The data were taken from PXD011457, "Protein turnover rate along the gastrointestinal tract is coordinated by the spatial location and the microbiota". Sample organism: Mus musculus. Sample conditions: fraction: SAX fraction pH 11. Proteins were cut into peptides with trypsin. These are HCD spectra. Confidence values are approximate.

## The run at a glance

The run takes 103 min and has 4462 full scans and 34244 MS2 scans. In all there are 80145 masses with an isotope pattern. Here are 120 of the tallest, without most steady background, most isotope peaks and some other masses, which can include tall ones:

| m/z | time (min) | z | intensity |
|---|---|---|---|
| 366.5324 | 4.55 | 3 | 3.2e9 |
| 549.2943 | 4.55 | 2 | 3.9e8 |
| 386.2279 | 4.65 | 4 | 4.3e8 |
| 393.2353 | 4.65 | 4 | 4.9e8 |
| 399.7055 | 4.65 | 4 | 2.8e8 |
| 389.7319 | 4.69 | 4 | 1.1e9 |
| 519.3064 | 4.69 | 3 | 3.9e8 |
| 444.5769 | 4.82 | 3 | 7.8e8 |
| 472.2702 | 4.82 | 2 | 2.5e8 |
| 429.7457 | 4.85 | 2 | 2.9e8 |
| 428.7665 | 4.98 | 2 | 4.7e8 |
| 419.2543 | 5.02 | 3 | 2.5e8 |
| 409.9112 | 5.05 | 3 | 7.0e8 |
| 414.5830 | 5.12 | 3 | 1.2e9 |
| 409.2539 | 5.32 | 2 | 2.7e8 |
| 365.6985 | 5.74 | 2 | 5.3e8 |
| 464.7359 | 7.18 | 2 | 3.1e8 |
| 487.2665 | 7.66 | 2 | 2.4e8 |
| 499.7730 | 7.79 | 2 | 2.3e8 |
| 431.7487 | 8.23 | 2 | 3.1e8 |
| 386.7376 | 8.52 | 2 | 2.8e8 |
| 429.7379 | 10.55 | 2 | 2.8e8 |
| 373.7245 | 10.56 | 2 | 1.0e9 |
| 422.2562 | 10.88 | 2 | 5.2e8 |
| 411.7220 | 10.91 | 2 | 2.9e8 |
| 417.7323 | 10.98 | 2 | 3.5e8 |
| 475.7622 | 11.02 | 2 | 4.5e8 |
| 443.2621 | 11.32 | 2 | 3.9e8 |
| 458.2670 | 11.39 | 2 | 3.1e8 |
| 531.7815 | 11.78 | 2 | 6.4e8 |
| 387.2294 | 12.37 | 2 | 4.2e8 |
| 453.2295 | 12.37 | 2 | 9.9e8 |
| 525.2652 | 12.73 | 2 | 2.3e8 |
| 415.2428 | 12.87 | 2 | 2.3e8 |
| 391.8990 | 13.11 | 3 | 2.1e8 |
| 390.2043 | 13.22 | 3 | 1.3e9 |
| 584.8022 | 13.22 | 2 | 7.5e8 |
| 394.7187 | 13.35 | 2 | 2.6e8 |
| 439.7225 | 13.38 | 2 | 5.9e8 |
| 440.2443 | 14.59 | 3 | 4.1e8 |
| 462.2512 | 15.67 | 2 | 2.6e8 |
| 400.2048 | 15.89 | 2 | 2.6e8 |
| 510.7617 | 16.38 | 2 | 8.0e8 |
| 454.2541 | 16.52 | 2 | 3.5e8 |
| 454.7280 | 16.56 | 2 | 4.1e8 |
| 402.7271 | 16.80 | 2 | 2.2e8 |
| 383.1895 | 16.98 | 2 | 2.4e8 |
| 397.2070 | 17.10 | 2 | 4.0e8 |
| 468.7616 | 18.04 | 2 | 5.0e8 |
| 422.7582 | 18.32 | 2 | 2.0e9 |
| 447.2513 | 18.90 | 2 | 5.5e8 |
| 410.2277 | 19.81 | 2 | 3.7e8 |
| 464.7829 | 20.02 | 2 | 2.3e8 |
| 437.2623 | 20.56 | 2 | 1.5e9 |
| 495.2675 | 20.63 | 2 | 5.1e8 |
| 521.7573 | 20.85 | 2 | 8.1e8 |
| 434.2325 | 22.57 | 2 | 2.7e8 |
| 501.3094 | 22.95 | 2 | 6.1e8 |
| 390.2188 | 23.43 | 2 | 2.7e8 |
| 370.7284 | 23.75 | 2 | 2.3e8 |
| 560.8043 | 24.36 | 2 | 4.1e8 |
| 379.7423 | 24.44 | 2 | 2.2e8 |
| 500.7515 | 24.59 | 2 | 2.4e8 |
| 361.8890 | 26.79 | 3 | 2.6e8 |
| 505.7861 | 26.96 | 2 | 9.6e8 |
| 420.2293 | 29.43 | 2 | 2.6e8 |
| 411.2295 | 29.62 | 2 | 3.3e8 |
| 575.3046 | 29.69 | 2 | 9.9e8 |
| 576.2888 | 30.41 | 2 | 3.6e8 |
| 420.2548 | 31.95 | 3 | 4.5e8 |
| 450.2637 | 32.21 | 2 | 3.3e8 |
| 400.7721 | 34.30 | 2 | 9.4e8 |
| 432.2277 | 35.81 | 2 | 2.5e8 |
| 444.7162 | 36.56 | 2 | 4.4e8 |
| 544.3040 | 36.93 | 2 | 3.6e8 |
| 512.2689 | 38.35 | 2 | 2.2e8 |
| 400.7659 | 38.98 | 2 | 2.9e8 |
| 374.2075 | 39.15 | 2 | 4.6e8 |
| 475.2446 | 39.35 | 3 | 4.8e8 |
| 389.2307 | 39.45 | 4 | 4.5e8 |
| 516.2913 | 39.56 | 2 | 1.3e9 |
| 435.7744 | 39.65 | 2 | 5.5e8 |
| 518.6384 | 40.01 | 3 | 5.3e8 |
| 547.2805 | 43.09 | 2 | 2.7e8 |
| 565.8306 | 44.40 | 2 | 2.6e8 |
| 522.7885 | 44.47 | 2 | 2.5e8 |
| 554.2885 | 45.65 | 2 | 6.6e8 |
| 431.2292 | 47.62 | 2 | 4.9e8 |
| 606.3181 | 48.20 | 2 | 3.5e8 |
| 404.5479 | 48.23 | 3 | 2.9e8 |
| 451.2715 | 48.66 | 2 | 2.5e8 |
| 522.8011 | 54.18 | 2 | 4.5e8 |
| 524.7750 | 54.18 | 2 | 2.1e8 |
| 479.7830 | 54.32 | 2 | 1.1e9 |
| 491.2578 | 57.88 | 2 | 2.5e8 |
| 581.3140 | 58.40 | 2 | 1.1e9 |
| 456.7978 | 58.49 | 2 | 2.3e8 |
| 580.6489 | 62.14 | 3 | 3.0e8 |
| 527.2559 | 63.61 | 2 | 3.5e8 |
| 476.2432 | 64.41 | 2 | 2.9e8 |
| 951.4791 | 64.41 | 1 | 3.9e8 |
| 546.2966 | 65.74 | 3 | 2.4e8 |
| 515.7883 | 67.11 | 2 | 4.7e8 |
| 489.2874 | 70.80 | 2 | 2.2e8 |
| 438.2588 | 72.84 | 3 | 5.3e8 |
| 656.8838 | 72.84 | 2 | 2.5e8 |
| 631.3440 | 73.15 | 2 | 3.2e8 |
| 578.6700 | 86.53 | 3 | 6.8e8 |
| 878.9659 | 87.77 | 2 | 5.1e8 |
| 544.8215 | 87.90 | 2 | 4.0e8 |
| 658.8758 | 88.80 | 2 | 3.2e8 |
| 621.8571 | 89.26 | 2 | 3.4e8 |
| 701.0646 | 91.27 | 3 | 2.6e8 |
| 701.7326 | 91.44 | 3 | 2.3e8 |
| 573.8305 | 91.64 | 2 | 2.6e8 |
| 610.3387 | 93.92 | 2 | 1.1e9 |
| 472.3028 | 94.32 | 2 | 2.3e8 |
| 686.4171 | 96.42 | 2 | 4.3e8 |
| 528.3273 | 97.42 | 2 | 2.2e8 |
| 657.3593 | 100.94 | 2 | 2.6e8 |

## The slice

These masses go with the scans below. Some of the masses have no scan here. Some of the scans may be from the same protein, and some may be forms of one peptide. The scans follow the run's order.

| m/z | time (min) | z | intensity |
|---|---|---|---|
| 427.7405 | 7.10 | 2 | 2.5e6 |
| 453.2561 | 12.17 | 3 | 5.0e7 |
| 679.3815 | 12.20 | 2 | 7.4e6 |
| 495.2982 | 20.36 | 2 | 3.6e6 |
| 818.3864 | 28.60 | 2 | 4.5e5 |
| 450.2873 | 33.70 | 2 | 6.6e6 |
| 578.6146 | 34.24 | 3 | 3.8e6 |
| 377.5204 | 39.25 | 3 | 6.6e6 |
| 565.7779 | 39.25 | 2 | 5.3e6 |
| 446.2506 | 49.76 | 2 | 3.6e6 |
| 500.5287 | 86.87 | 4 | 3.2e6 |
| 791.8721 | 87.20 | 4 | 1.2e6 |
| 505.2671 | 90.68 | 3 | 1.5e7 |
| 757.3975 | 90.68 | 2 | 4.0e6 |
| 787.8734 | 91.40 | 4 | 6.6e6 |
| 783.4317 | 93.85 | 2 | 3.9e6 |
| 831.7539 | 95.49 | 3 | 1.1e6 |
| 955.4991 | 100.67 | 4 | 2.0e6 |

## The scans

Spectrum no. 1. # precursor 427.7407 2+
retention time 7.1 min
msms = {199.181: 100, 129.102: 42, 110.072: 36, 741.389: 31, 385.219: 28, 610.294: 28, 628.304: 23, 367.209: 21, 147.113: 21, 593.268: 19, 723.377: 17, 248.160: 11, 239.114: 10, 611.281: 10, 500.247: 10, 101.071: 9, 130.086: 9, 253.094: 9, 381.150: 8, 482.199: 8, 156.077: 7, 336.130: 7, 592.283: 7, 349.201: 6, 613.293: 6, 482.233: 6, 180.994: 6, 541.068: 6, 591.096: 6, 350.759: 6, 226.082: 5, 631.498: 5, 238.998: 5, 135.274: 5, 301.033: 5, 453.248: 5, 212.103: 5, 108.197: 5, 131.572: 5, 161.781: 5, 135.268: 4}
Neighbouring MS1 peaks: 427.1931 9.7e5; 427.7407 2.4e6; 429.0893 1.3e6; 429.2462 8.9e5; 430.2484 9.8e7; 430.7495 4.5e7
Labelled peaks:
| m/z | ion |
|---|---|
| 147.113 | y1+ |
| 248.160 | y2+ |
| 385.219 | y3+ |
| 500.247 | y4+ |
| 628.304 | y5+ |
| 741.389 | y6+ |
| 129.102 | y1-H2O+ |
| 130.086 | y1-NH3+ |
| 367.209 | y3-H2O+ |
| 482.233 | y4-H2O+ |
| 610.294 | y5-H2O+ |
| 611.281 | y5-NH3+ |
| 723.377 | y6-H2O+ |
| 199.181 | a2+ |
| 239.114 | int. HT |
| 253.094 | int. DH |
| 381.150 | int. QDH |
| 482.199 | int. QDHT |
| 101.071 | Imm-Q |
| 110.072 | Imm-H |
Shortlist:
- LLQDHTK	confident, 99%
Source protein: von Willebrand factor A domain-containing protein 8 (Vwa8, Q8CC88)

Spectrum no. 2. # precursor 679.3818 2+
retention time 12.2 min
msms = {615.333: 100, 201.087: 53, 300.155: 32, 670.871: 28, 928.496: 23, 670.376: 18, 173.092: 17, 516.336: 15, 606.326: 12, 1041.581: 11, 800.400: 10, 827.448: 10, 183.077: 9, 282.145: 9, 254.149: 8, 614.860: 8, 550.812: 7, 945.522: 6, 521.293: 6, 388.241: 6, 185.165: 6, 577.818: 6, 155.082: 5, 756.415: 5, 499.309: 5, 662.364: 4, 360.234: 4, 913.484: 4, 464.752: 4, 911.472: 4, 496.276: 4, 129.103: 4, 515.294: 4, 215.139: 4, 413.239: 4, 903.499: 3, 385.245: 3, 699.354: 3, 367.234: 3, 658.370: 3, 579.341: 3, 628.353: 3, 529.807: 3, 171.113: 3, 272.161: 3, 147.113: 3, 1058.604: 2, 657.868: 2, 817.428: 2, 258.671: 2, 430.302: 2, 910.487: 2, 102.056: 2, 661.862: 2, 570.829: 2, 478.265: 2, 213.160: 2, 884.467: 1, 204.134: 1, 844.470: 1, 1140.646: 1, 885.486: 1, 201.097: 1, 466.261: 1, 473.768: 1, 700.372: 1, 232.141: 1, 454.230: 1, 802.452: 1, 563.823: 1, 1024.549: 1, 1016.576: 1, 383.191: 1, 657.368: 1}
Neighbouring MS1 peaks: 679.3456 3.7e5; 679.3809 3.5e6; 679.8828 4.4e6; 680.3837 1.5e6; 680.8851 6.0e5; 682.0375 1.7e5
Labelled peaks:
| m/z | ion |
|---|---|
| 147.113 | y1+ |
| 204.134 | y2+ |
| 360.234 | y3+ |
| 516.336 | y4+ |
| 844.470 | y7+ |
| 945.522 | y8+ |
| 1058.604 | y9+ |
| 529.807 | y9++ |
| 579.341 | y10++ |
| 614.860 | y11++ |
| 201.087 | b2+ |
| 300.155 | b3+ |
| 413.239 | b4+ |
| 577.818 | b10++ |
| 606.326 | b11++ |
| 129.103 | y1-H2O+ |
| 499.309 | y4-NH3+ |
| 628.353 | y5-NH3+ |
| 756.415 | y6-NH3+ |
| 827.448 | y7-NH3+ |
| 928.496 | y8-NH3+ |
| 464.752 | y8-NH3++ |
| 1041.581 | y9-NH3+ |
| 521.293 | y9-NH3++ |
| 1140.646 | y10-NH3+ |
| 570.829 | y10-NH3++ |
| 183.077 | b2-H2O+ |
| 282.145 | b3-H2O+ |
| 496.276 | b5-H2O+ |
| 102.056 | a1+ |
| 173.092 | a2+ |
| 272.161 | a3+ |
| 385.245 | a4+ |
| 670.376 | parent-H2O++ |
| 670.871 | parent-NH3++ |
| 171.113 | int. AV |
| 185.165 | int. VI-CO |
| 213.160 | int. VI |
| 215.139 | int. IT |
Shortlist:
- EAVITAQERRGK	confident, 99%
Source protein: Fructose-1,6-bisphosphatase isozyme 2 (Fbp2, P70695)

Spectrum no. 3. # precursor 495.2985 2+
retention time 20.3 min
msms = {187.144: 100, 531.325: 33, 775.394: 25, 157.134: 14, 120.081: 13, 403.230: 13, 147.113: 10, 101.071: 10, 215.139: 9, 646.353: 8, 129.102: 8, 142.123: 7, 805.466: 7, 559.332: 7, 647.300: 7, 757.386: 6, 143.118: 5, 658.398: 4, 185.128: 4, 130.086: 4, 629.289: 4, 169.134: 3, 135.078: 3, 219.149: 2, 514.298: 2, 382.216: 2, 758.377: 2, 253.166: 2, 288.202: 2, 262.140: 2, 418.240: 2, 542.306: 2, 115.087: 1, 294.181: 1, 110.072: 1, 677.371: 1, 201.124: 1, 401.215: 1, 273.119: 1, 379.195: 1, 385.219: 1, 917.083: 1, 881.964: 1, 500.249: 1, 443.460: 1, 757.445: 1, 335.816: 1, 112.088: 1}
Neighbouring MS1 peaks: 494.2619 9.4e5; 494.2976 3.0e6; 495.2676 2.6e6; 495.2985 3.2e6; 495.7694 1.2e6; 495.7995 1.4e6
Labelled peaks:
| m/z | ion |
|---|---|
| 147.113 | y1+ |
| 559.332 | y5+ |
| 658.398 | y6+ |
| 805.466 | y7+ |
| 185.128 | b2+ |
| 129.102 | y1-H2O+ |
| 130.086 | y1-NH3+ |
| 542.306 | y5-NH3+ |
| 157.134 | a2+ |
| 101.071 | Imm-Q |
| 112.088 | Imm-R-NH3 |
| 120.081 | Imm-F |
Shortlist:
- AIFVGRAQK	confident, 99%
Source protein: Polyadenylate-binding protein (Pabpc4, Q6PHQ9)
Likely interfering peptide: TIEDLRDK, 2+, precursor 495.27. Ions: b2+ 215.139, y2+ 262.140, y3+ 418.240, y4+ 531.325, y5+ 646.353, y6+ 775.394

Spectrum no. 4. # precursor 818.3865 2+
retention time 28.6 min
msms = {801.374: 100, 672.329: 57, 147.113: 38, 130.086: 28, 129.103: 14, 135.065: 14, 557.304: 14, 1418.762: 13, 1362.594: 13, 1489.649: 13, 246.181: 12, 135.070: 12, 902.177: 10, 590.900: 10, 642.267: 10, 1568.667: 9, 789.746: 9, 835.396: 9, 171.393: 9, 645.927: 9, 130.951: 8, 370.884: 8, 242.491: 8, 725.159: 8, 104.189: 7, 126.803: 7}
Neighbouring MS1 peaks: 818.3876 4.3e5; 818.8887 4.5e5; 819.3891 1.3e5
Labelled peaks:
| m/z | ion |
|---|---|
| 147.113 | y1+ |
| 246.181 | y2+ |
| 835.396 | y8+ |
| 557.304 | b5+ |
| 672.329 | b6+ |
| 801.374 | b7+ |
| 1489.649 | b14+ |
| 129.103 | y1-H2O+ |
| 130.086 | y1-NH3+ |
Shortlist:
- RALSEDEPC[+57.0215]SSSAVK	fairly confident, 90%
Source protein: E3 ubiquitin-protein ligase UHRF1 (Uhrf1, Q8VDF2)

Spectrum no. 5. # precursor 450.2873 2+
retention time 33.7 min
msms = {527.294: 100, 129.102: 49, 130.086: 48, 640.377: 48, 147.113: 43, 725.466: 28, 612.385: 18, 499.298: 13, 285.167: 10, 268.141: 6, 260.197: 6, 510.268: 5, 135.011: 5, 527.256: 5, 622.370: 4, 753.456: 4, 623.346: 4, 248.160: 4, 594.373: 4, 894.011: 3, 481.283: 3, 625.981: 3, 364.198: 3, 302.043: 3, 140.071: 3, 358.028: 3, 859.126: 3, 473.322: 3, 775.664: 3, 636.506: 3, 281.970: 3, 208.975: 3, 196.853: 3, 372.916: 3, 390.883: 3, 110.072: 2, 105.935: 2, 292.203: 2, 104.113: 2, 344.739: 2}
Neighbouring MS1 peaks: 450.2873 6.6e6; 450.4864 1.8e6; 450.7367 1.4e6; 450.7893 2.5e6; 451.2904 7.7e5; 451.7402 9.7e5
Labelled peaks:
| m/z | ion |
|---|---|
| 147.113 | y1+ |
| 260.197 | y2+ |
| 285.167 | b2+ |
| 527.294 | b4+ |
| 640.377 | b5+ |
| 753.456 | b6+ |
| 129.102 | y1-H2O+ |
| 130.086 | y1-NH3+ |
| 268.141 | b2-NH3+ |
| 510.268 | b4-NH3+ |
| 622.370 | b5-H2O+ |
| 623.346 | b5-NH3+ |
| 499.298 | a4+ |
| 612.385 | a5+ |
| 725.466 | a6+ |
Shortlist:
- QRLEILK	leaning, 80%
- QRLELLK	doubtful, 5%
- other	doubtful, 15%
Source protein: von Willebrand factor A domain-containing protein 8 (Vwa8, Q8CC88) (or a close relative)

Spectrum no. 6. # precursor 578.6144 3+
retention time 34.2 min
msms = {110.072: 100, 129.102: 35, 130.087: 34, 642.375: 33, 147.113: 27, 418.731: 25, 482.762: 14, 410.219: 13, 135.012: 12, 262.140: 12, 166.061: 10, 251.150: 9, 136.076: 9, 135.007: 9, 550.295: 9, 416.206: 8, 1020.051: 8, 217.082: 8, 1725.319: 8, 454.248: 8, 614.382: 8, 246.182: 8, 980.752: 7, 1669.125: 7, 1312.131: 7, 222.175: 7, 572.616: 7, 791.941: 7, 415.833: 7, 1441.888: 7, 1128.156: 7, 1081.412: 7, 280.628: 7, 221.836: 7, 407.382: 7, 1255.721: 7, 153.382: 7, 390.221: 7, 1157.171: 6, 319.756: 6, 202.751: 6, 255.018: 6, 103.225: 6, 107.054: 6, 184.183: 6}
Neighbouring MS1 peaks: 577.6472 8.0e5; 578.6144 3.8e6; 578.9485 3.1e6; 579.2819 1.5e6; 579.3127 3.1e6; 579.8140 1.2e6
Labelled peaks:
| m/z | ion |
|---|---|
| 147.113 | y1+ |
| 262.140 | y2+ |
| 416.206 | b3+ |
| 642.375 | b5+ |
| 390.221 | b6++ |
| 418.731 | b7++ |
| 454.248 | b8++ |
| 482.762 | b9++ |
| 129.102 | y1-H2O+ |
| 130.087 | y1-NH3+ |
| 410.219 | b7-NH3++ |
| 614.382 | a5+ |
| 572.616 | parent-H2O+++ |
| 217.082 | int. SE |
| 251.150 | int. IH |
| 110.072 | Imm-H |
| 136.076 | Imm-Y |
Shortlist:
- QMRIIHGAGYSEEDK	confident, 99%
Source protein: Guanine nucleotide-binding protein subunit alpha-11 (Gna11, P21278)

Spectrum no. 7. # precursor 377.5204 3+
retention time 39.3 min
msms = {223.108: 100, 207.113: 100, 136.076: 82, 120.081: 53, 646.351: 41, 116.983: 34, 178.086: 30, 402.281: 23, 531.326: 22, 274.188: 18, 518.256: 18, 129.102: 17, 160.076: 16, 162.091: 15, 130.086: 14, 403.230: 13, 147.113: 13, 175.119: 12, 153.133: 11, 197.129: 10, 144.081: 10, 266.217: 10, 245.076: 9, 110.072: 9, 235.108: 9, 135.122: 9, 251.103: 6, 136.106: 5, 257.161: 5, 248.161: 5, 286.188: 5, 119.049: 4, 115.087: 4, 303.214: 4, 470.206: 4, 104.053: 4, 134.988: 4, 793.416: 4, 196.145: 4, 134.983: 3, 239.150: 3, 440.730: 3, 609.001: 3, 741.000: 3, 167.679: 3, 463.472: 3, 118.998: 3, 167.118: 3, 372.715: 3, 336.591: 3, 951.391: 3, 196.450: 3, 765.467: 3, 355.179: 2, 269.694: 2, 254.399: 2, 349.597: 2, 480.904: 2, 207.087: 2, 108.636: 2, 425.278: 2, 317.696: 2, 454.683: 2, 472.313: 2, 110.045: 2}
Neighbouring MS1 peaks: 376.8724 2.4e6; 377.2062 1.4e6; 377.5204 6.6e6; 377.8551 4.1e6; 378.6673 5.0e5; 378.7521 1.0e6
Labelled peaks:
| m/z | ion |
|---|---|
| 147.113 | y1+ |
| 303.214 | y2+ |
| 402.281 | y3+ |
| 531.326 | y4+ |
| 646.351 | y5+ |
| 793.416 | y6+ |
| 440.730 | y7++ |
| 251.103 | b2+ |
| 129.102 | y1-H2O+ |
| 130.086 | y1-NH3+ |
| 286.188 | y2-NH3+ |
| 257.161 | y4-H2O++ |
| 223.108 | a2+ |
| 207.113 | int. SF-CO |
| 235.108 | int. SF |
| 245.076 | int. DE |
| 120.081 | Imm-F |
| 136.076 | Imm-Y |
Shortlist:
- SYSFDEVRK	confident, 99%
Source protein: Nicotinamide phosphoribosyltransferase (Nampt, Q99KQ4)

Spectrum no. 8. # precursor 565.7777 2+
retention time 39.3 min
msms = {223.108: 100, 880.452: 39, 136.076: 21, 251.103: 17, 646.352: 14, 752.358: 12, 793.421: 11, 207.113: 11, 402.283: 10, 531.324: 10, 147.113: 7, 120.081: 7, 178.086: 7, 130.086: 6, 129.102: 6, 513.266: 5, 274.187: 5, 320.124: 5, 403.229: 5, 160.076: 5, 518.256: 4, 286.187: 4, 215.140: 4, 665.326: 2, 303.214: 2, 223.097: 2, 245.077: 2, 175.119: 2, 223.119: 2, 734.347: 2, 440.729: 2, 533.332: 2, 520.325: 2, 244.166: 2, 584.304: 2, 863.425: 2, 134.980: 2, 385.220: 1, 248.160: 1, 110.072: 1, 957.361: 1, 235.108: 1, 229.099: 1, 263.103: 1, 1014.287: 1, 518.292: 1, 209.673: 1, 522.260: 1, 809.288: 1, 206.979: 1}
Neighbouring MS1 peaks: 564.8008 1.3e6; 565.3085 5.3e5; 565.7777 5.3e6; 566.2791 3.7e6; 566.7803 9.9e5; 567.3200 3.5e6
Same neutral mass as scan 7, in a different charge state and at about the same time. Shared peaks include that scan's b2+, y1+, y2+, y3+, y4+, y5+, y6+ and y7++.
Labelled peaks:
| m/z | ion |
|---|---|
| 147.113 | y1+ |
| 303.214 | y2+ |
| 402.283 | y3+ |
| 531.324 | y4+ |
| 646.352 | y5+ |
| 793.421 | y6+ |
| 880.452 | y7+ |
| 440.729 | y7++ |
| 522.260 | y8++ |
| 251.103 | b2+ |
| 129.102 | y1-H2O+ |
| 130.086 | y1-NH3+ |
| 286.187 | y2-NH3+ |
| 863.425 | y7-NH3+ |
| 320.124 | b3-H2O+ |
| 223.108 | a2+ |
| 207.113 | int. SF-CO |
| 235.108 | int. SF |
| 245.077 | int. DE |
| 263.103 | int. FD |
| 385.220 | int. EVR |
| 120.081 | Imm-F |
| 136.076 | Imm-Y |
Shortlist:
- SYSFDEVRK	confident, 99%
Source protein: Nicotinamide phosphoribosyltransferase (Nampt, Q99KQ4)

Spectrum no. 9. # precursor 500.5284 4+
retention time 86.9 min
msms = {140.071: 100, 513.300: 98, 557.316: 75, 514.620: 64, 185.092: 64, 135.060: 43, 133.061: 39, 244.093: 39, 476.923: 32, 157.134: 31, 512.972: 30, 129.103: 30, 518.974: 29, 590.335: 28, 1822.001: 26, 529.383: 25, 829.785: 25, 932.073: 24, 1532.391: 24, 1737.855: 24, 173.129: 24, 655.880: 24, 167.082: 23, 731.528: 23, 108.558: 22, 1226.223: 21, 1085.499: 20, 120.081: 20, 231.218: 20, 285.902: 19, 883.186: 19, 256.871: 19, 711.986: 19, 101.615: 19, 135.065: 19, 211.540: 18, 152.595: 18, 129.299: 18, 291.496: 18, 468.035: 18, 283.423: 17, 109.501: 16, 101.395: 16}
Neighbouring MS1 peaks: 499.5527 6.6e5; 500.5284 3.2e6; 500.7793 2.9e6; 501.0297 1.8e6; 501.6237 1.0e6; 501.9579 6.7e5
Labelled peaks: nothing assigned
Shortlist: no reliable match

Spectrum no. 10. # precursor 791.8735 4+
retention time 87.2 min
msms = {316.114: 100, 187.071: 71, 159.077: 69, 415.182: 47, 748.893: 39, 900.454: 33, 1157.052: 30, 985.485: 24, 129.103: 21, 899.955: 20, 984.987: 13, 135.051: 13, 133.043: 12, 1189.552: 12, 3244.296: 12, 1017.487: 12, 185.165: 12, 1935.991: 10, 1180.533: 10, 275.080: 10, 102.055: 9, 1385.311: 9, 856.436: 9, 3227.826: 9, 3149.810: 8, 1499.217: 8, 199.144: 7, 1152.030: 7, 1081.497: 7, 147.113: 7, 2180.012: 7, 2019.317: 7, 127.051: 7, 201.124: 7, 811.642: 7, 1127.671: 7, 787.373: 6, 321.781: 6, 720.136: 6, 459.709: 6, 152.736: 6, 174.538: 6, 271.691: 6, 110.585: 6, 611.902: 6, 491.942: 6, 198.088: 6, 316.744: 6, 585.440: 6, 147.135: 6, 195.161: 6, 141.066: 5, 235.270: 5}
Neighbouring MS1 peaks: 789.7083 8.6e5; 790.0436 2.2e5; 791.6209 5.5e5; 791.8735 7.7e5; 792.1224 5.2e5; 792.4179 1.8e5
Labelled peaks:
| m/z | ion |
|---|---|
| 147.113 | y1+ |
| 748.893 | y12++ |
| 856.436 | y14++ |
| 899.955 | y15++ |
| 187.071 | b2+ |
| 316.114 | b3+ |
| 415.182 | b4+ |
| 787.373 | b7+ |
| 129.103 | y1-H2O+ |
| 1152.030 | y20-NH3++ |
| 1180.533 | y21-NH3++ |
| 159.077 | a2+ |
| 199.144 | int. VV |
| 275.080 | int. C[+57.0215]GG |
| 102.055 | Imm-E |
| 133.043 | Imm-C(cam) |
| 900.454 | y15++ isotope |
Shortlist:
- DAEVVLC[+57.0215]GGTESM[+15.9949]SQSPYC[+57.0215]VRNVRFGTK via the M+1 peak	fairly confident, 90%
Source protein: 3-ketoacyl-CoA thiolase, mitochondrial (Acaa2, Q8BWT1)

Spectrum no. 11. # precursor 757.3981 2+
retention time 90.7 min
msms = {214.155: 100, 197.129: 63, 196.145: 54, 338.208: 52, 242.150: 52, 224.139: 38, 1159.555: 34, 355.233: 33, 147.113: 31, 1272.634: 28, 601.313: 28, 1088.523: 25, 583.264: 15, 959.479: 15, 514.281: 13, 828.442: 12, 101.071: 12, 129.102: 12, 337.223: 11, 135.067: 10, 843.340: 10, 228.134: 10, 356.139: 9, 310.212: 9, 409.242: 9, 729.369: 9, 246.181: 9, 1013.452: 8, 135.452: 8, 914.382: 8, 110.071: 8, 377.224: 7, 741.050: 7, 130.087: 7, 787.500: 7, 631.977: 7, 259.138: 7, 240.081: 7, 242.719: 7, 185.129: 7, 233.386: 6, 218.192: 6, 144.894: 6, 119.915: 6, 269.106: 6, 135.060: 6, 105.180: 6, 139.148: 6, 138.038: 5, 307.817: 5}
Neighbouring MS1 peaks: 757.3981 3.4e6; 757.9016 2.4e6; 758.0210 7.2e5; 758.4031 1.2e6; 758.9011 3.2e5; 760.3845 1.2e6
Labelled peaks:
| m/z | ion |
|---|---|
| 147.113 | y1+ |
| 246.181 | y2+ |
| 377.224 | y3+ |
| 514.281 | y4+ |
| 601.313 | y5+ |
| 729.369 | y6+ |
| 828.442 | y7+ |
| 959.479 | y8+ |
| 1088.523 | y9+ |
| 1159.555 | y10+ |
| 1272.634 | y11+ |
| 242.150 | b2+ |
| 355.233 | b3+ |
| 129.102 | y1-H2O+ |
| 130.087 | y1-NH3+ |
| 224.139 | b2-H2O+ |
| 337.223 | b3-H2O+ |
| 338.208 | b3-NH3+ |
| 409.242 | b4-NH3+ |
| 101.071 | a1+ |
| 214.155 | a2+ |
| 185.129 | int. LA |
| 228.134 | int. VQ |
| 269.106 | int. HM |
| 356.139 | int. SHM |
| 110.071 | Imm-H |
Shortlist:
- QLLAEMVQSHMVK	confident, 99%
Source protein: von Willebrand factor A domain-containing protein 8 (Vwa8, Q8CC88)

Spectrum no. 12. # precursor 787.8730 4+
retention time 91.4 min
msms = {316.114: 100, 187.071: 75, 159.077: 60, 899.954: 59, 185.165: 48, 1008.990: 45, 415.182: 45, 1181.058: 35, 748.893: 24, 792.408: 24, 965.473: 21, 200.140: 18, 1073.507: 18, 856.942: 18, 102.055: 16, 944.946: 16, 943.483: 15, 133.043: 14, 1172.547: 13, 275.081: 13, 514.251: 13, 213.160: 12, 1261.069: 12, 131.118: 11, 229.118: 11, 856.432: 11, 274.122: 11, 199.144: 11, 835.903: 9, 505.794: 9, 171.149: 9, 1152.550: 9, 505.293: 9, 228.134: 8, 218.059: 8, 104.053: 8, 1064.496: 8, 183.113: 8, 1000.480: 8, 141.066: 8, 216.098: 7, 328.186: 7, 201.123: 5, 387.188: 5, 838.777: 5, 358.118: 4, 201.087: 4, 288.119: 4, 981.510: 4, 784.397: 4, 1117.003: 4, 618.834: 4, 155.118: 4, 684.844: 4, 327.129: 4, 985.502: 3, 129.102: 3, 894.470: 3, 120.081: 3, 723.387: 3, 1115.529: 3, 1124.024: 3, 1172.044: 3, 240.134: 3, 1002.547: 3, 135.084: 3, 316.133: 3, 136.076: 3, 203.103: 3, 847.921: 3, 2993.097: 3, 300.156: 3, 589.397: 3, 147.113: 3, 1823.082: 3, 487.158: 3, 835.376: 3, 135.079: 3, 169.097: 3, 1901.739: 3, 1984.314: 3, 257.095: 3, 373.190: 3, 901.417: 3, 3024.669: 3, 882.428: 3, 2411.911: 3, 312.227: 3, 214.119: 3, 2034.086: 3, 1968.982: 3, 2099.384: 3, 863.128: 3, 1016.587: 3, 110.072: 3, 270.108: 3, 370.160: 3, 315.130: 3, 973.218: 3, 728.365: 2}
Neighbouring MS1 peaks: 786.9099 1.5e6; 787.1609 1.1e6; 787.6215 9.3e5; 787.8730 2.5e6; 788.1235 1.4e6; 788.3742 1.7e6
Labelled peaks:
| m/z | ion |
|---|---|
| 147.113 | y1+ |
| 618.834 | y10++ |
| 748.893 | y12++ |
| 792.408 | y13++ |
| 856.432 | y14++ |
| 899.954 | y15++ |
| 965.473 | y16++ |
| 1008.990 | y17++ |
| 1073.507 | y18++ |
| 1152.550 | y20++ |
| 1181.058 | y21++ |
| 1261.069 | y22++ |
| 187.071 | b2+ |
| 316.114 | b3+ |
| 415.182 | b4+ |
| 514.251 | b5+ |
| 129.102 | y1-H2O+ |
| 847.921 | y14-NH3++ |
| 1000.480 | y17-NH3++ |
| 1115.529 | y19-NH3++ |
| 1172.044 | y21-H2O++ |
| 1172.547 | y21-NH3++ |
| 159.077 | a2+ |
| 288.119 | a3+ |
| 387.188 | a4+ |
| 171.149 | int. VV-CO |
| 185.165 | int. VL-CO |
| 199.144 | int. VV |
| 201.087 | int. AE |
| 201.123 | int. EV-CO |
| 213.160 | int. VL |
| 214.119 | int. NV |
| 216.098 | int. SQ |
| 218.059 | int. C[+57.0215]G |
| 229.118 | int. EV |
| 274.122 | int. LC[+57.0215] |
| 275.081 | int. C[+57.0215]GG |
| 300.156 | int. AEV |
| 312.227 | int. VVL |
| 328.186 | int. EVV |
| 373.190 | int. VLC[+57.0215] |
| 102.055 | Imm-E |
| 104.053 | Imm-M |
| 120.081 | Imm-F |
| 133.043 | Imm-C(cam) |
| 136.076 | Imm-Y |
Shortlist:
- DAEVVLC[+57.0215]GGTESMSQSPYC[+57.0215]VRNVRFGTK via the M+1 peak	confident, 99%
Source protein: 3-ketoacyl-CoA thiolase, mitochondrial (Acaa2, Q8BWT1)

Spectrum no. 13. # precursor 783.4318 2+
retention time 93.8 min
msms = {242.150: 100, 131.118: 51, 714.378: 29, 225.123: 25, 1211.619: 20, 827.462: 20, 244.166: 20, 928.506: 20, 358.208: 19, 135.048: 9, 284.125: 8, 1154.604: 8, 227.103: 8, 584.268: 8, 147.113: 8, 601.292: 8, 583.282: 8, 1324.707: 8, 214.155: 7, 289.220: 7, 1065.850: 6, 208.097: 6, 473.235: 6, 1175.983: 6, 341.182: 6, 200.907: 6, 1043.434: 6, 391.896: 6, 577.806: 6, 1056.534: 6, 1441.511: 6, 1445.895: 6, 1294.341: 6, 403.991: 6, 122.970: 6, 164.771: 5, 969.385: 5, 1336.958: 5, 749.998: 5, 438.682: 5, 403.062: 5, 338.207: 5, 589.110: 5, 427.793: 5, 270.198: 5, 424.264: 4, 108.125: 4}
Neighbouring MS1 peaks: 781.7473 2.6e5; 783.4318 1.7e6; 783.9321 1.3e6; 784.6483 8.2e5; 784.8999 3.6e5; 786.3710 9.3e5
Labelled peaks:
| m/z | ion |
|---|---|
| 147.113 | y1+ |
| 244.166 | y2+ |
| 358.208 | y3+ |
| 473.235 | y4+ |
| 601.292 | y5+ |
| 714.378 | y6+ |
| 827.462 | y7+ |
| 928.506 | y8+ |
| 1154.604 | y10+ |
| 577.806 | y10++ |
| 1211.619 | y11+ |
| 1324.707 | y12+ |
| 242.150 | b2+ |
| 341.182 | y3-NH3+ |
| 583.282 | y5-H2O+ |
| 584.268 | y5-NH3+ |
| 225.123 | b2-NH3+ |
| 338.207 | b3-NH3+ |
| 214.155 | a2+ |
| 227.103 | int. PE |
| 284.125 | int. GPE |
Shortlist:
- LQLGPETLLQDNPK	confident, 99%
Source protein: Alpha-methylacyl-CoA racemase (Amacr, O09174)

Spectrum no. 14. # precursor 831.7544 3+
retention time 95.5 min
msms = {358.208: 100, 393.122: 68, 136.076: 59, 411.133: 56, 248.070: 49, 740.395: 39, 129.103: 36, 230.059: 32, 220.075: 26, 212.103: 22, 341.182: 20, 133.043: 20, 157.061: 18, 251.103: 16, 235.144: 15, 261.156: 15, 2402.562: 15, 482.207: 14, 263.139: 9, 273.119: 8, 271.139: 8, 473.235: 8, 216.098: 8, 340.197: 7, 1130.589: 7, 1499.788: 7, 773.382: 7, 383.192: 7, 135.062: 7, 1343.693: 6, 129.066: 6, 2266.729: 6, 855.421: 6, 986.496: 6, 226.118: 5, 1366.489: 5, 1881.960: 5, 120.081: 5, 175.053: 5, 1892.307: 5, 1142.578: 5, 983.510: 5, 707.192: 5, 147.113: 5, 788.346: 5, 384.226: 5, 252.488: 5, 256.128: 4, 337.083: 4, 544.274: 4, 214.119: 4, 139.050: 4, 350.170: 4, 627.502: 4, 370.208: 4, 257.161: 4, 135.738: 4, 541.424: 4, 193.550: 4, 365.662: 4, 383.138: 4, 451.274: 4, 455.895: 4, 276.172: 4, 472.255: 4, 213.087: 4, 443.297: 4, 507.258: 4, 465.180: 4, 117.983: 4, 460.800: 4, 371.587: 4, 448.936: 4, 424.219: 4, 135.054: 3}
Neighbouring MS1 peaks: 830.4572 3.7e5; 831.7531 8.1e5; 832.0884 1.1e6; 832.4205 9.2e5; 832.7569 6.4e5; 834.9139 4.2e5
Labelled peaks:
| m/z | ion |
|---|---|
| 147.113 | y1+ |
| 261.156 | y2+ |
| 358.208 | y3+ |
| 473.235 | y4+ |
| 544.274 | y5+ |
| 740.395 | y7+ |
| 855.421 | y8+ |
| 983.510 | y9+ |
| 1130.589 | y10+ |
| 1343.693 | y12+ |
| 1499.788 | y14+ |
| 248.070 | b2+ |
| 411.133 | b3+ |
| 129.103 | y1-H2O+ |
| 340.197 | y3-H2O+ |
| 341.182 | y3-NH3+ |
| 230.059 | b2-H2O+ |
| 393.122 | b3-H2O+ |
| 133.043 | a1+ |
| 220.075 | a2+ |
| 383.138 | a3+ |
| 212.103 | int. PN |
| 213.087 | int. DP |
| 214.119 | int. VN |
| 216.098 | int. TN |
| 235.144 | int. YV-CO |
| 251.103 | int. SY |
| 263.139 | int. YV |
| 271.139 | int. GVN |
| 273.119 | int. TNG |
| 276.172 | int. FK |
| 350.170 | int. SYV |
| 370.208 | int. GVNV |
| 383.192 | int. DPVA |
| 384.226 | int. LGVN |
| 120.081 | Imm-F |
| 136.076 | Imm-Y |
Shortlist:
- C[+57.0215]SYVVTNGLGVNVFKDPVADPNK	confident, 99%
Source protein: Nicotinamide phosphoribosyltransferase (Nampt, Q99KQ4)

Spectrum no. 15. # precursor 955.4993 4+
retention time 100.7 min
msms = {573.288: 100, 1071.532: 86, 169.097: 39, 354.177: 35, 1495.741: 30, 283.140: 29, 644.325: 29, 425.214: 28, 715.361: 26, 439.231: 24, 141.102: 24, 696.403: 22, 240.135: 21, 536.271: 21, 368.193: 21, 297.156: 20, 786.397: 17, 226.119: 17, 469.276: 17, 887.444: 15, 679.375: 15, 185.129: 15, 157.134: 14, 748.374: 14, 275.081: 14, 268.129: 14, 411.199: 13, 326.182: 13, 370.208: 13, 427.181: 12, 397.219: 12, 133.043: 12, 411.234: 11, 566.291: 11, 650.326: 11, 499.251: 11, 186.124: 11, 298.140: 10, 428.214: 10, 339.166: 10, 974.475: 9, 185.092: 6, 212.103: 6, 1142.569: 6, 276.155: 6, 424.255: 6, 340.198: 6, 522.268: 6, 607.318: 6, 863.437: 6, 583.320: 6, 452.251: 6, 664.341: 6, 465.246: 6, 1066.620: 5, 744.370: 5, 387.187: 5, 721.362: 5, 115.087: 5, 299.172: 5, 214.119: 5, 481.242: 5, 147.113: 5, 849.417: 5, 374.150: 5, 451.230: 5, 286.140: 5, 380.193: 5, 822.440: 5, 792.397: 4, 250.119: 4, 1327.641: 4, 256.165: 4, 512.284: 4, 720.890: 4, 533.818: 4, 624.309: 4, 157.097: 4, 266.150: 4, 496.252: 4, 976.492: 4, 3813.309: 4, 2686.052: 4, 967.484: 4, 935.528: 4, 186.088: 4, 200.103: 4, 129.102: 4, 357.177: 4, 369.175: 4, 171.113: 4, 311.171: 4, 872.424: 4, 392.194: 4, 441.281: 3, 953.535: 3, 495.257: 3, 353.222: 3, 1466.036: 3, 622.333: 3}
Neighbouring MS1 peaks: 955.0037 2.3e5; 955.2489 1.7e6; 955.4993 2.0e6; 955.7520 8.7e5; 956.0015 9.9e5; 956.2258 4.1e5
Labelled peaks: nothing assigned
Shortlist: unassigned

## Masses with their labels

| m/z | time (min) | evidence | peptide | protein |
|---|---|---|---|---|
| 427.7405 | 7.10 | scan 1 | LLQDHTK | Vwa8 |
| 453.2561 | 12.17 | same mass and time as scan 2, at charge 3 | EAVITAQERRGK | Fbp2 |
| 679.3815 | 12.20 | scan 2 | EAVITAQERRGK | Fbp2 |
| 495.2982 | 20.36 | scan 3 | AIFVGRAQK | Pabpc4 |
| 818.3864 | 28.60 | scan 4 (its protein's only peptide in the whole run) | RALSEDEPC[+57.0215]SSSAVK | Uhrf1 (rests on one peptide) |
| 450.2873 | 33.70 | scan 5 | QRLEILK (I or L uncertain) | Vwa8 (or a close relative) |
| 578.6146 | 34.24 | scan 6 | QMRIIHGAGYSEEDK | Gna11 |
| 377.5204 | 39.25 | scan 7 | SYSFDEVRK | Nampt |
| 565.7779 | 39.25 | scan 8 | SYSFDEVRK | Nampt |
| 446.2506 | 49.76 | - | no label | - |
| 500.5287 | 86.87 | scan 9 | no label | - |
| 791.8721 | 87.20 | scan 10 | DAEVVLC[+57.0215]GGTESM[+15.9949]SQSPYC[+57.0215]VRNVRFGTK via the M+1 peak | Acaa2 |
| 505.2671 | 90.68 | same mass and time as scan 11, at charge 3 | QLLAEMVQSHMVK | Vwa8 |
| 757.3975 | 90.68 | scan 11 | QLLAEMVQSHMVK | Vwa8 |
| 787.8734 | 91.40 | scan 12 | DAEVVLC[+57.0215]GGTESMSQSPYC[+57.0215]VRNVRFGTK via the M+1 peak | Acaa2 |
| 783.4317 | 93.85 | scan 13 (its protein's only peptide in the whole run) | LQLGPETLLQDNPK | Amacr (rests on one peptide) |
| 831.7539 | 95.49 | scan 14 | C[+57.0215]SYVVTNGLGVNVFKDPVADPNK | Nampt |
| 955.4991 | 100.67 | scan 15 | no label | - |

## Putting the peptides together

- Scans 1, 5 and 11: 3 peptides of von Willebrand factor A domain-containing protein 8 (Vwa8, Q8CC88). These scans cover residues 214-220, 428-440 and 1784-1790 of its 1905 residues. 1 of the peptides could also come from a close relative.
- Scans 7, 8 and 14: 2 peptides of Nicotinamide phosphoribosyltransferase (Nampt, Q99KQ4). These scans cover residues 401-423 and 470-478 of its 491 residues.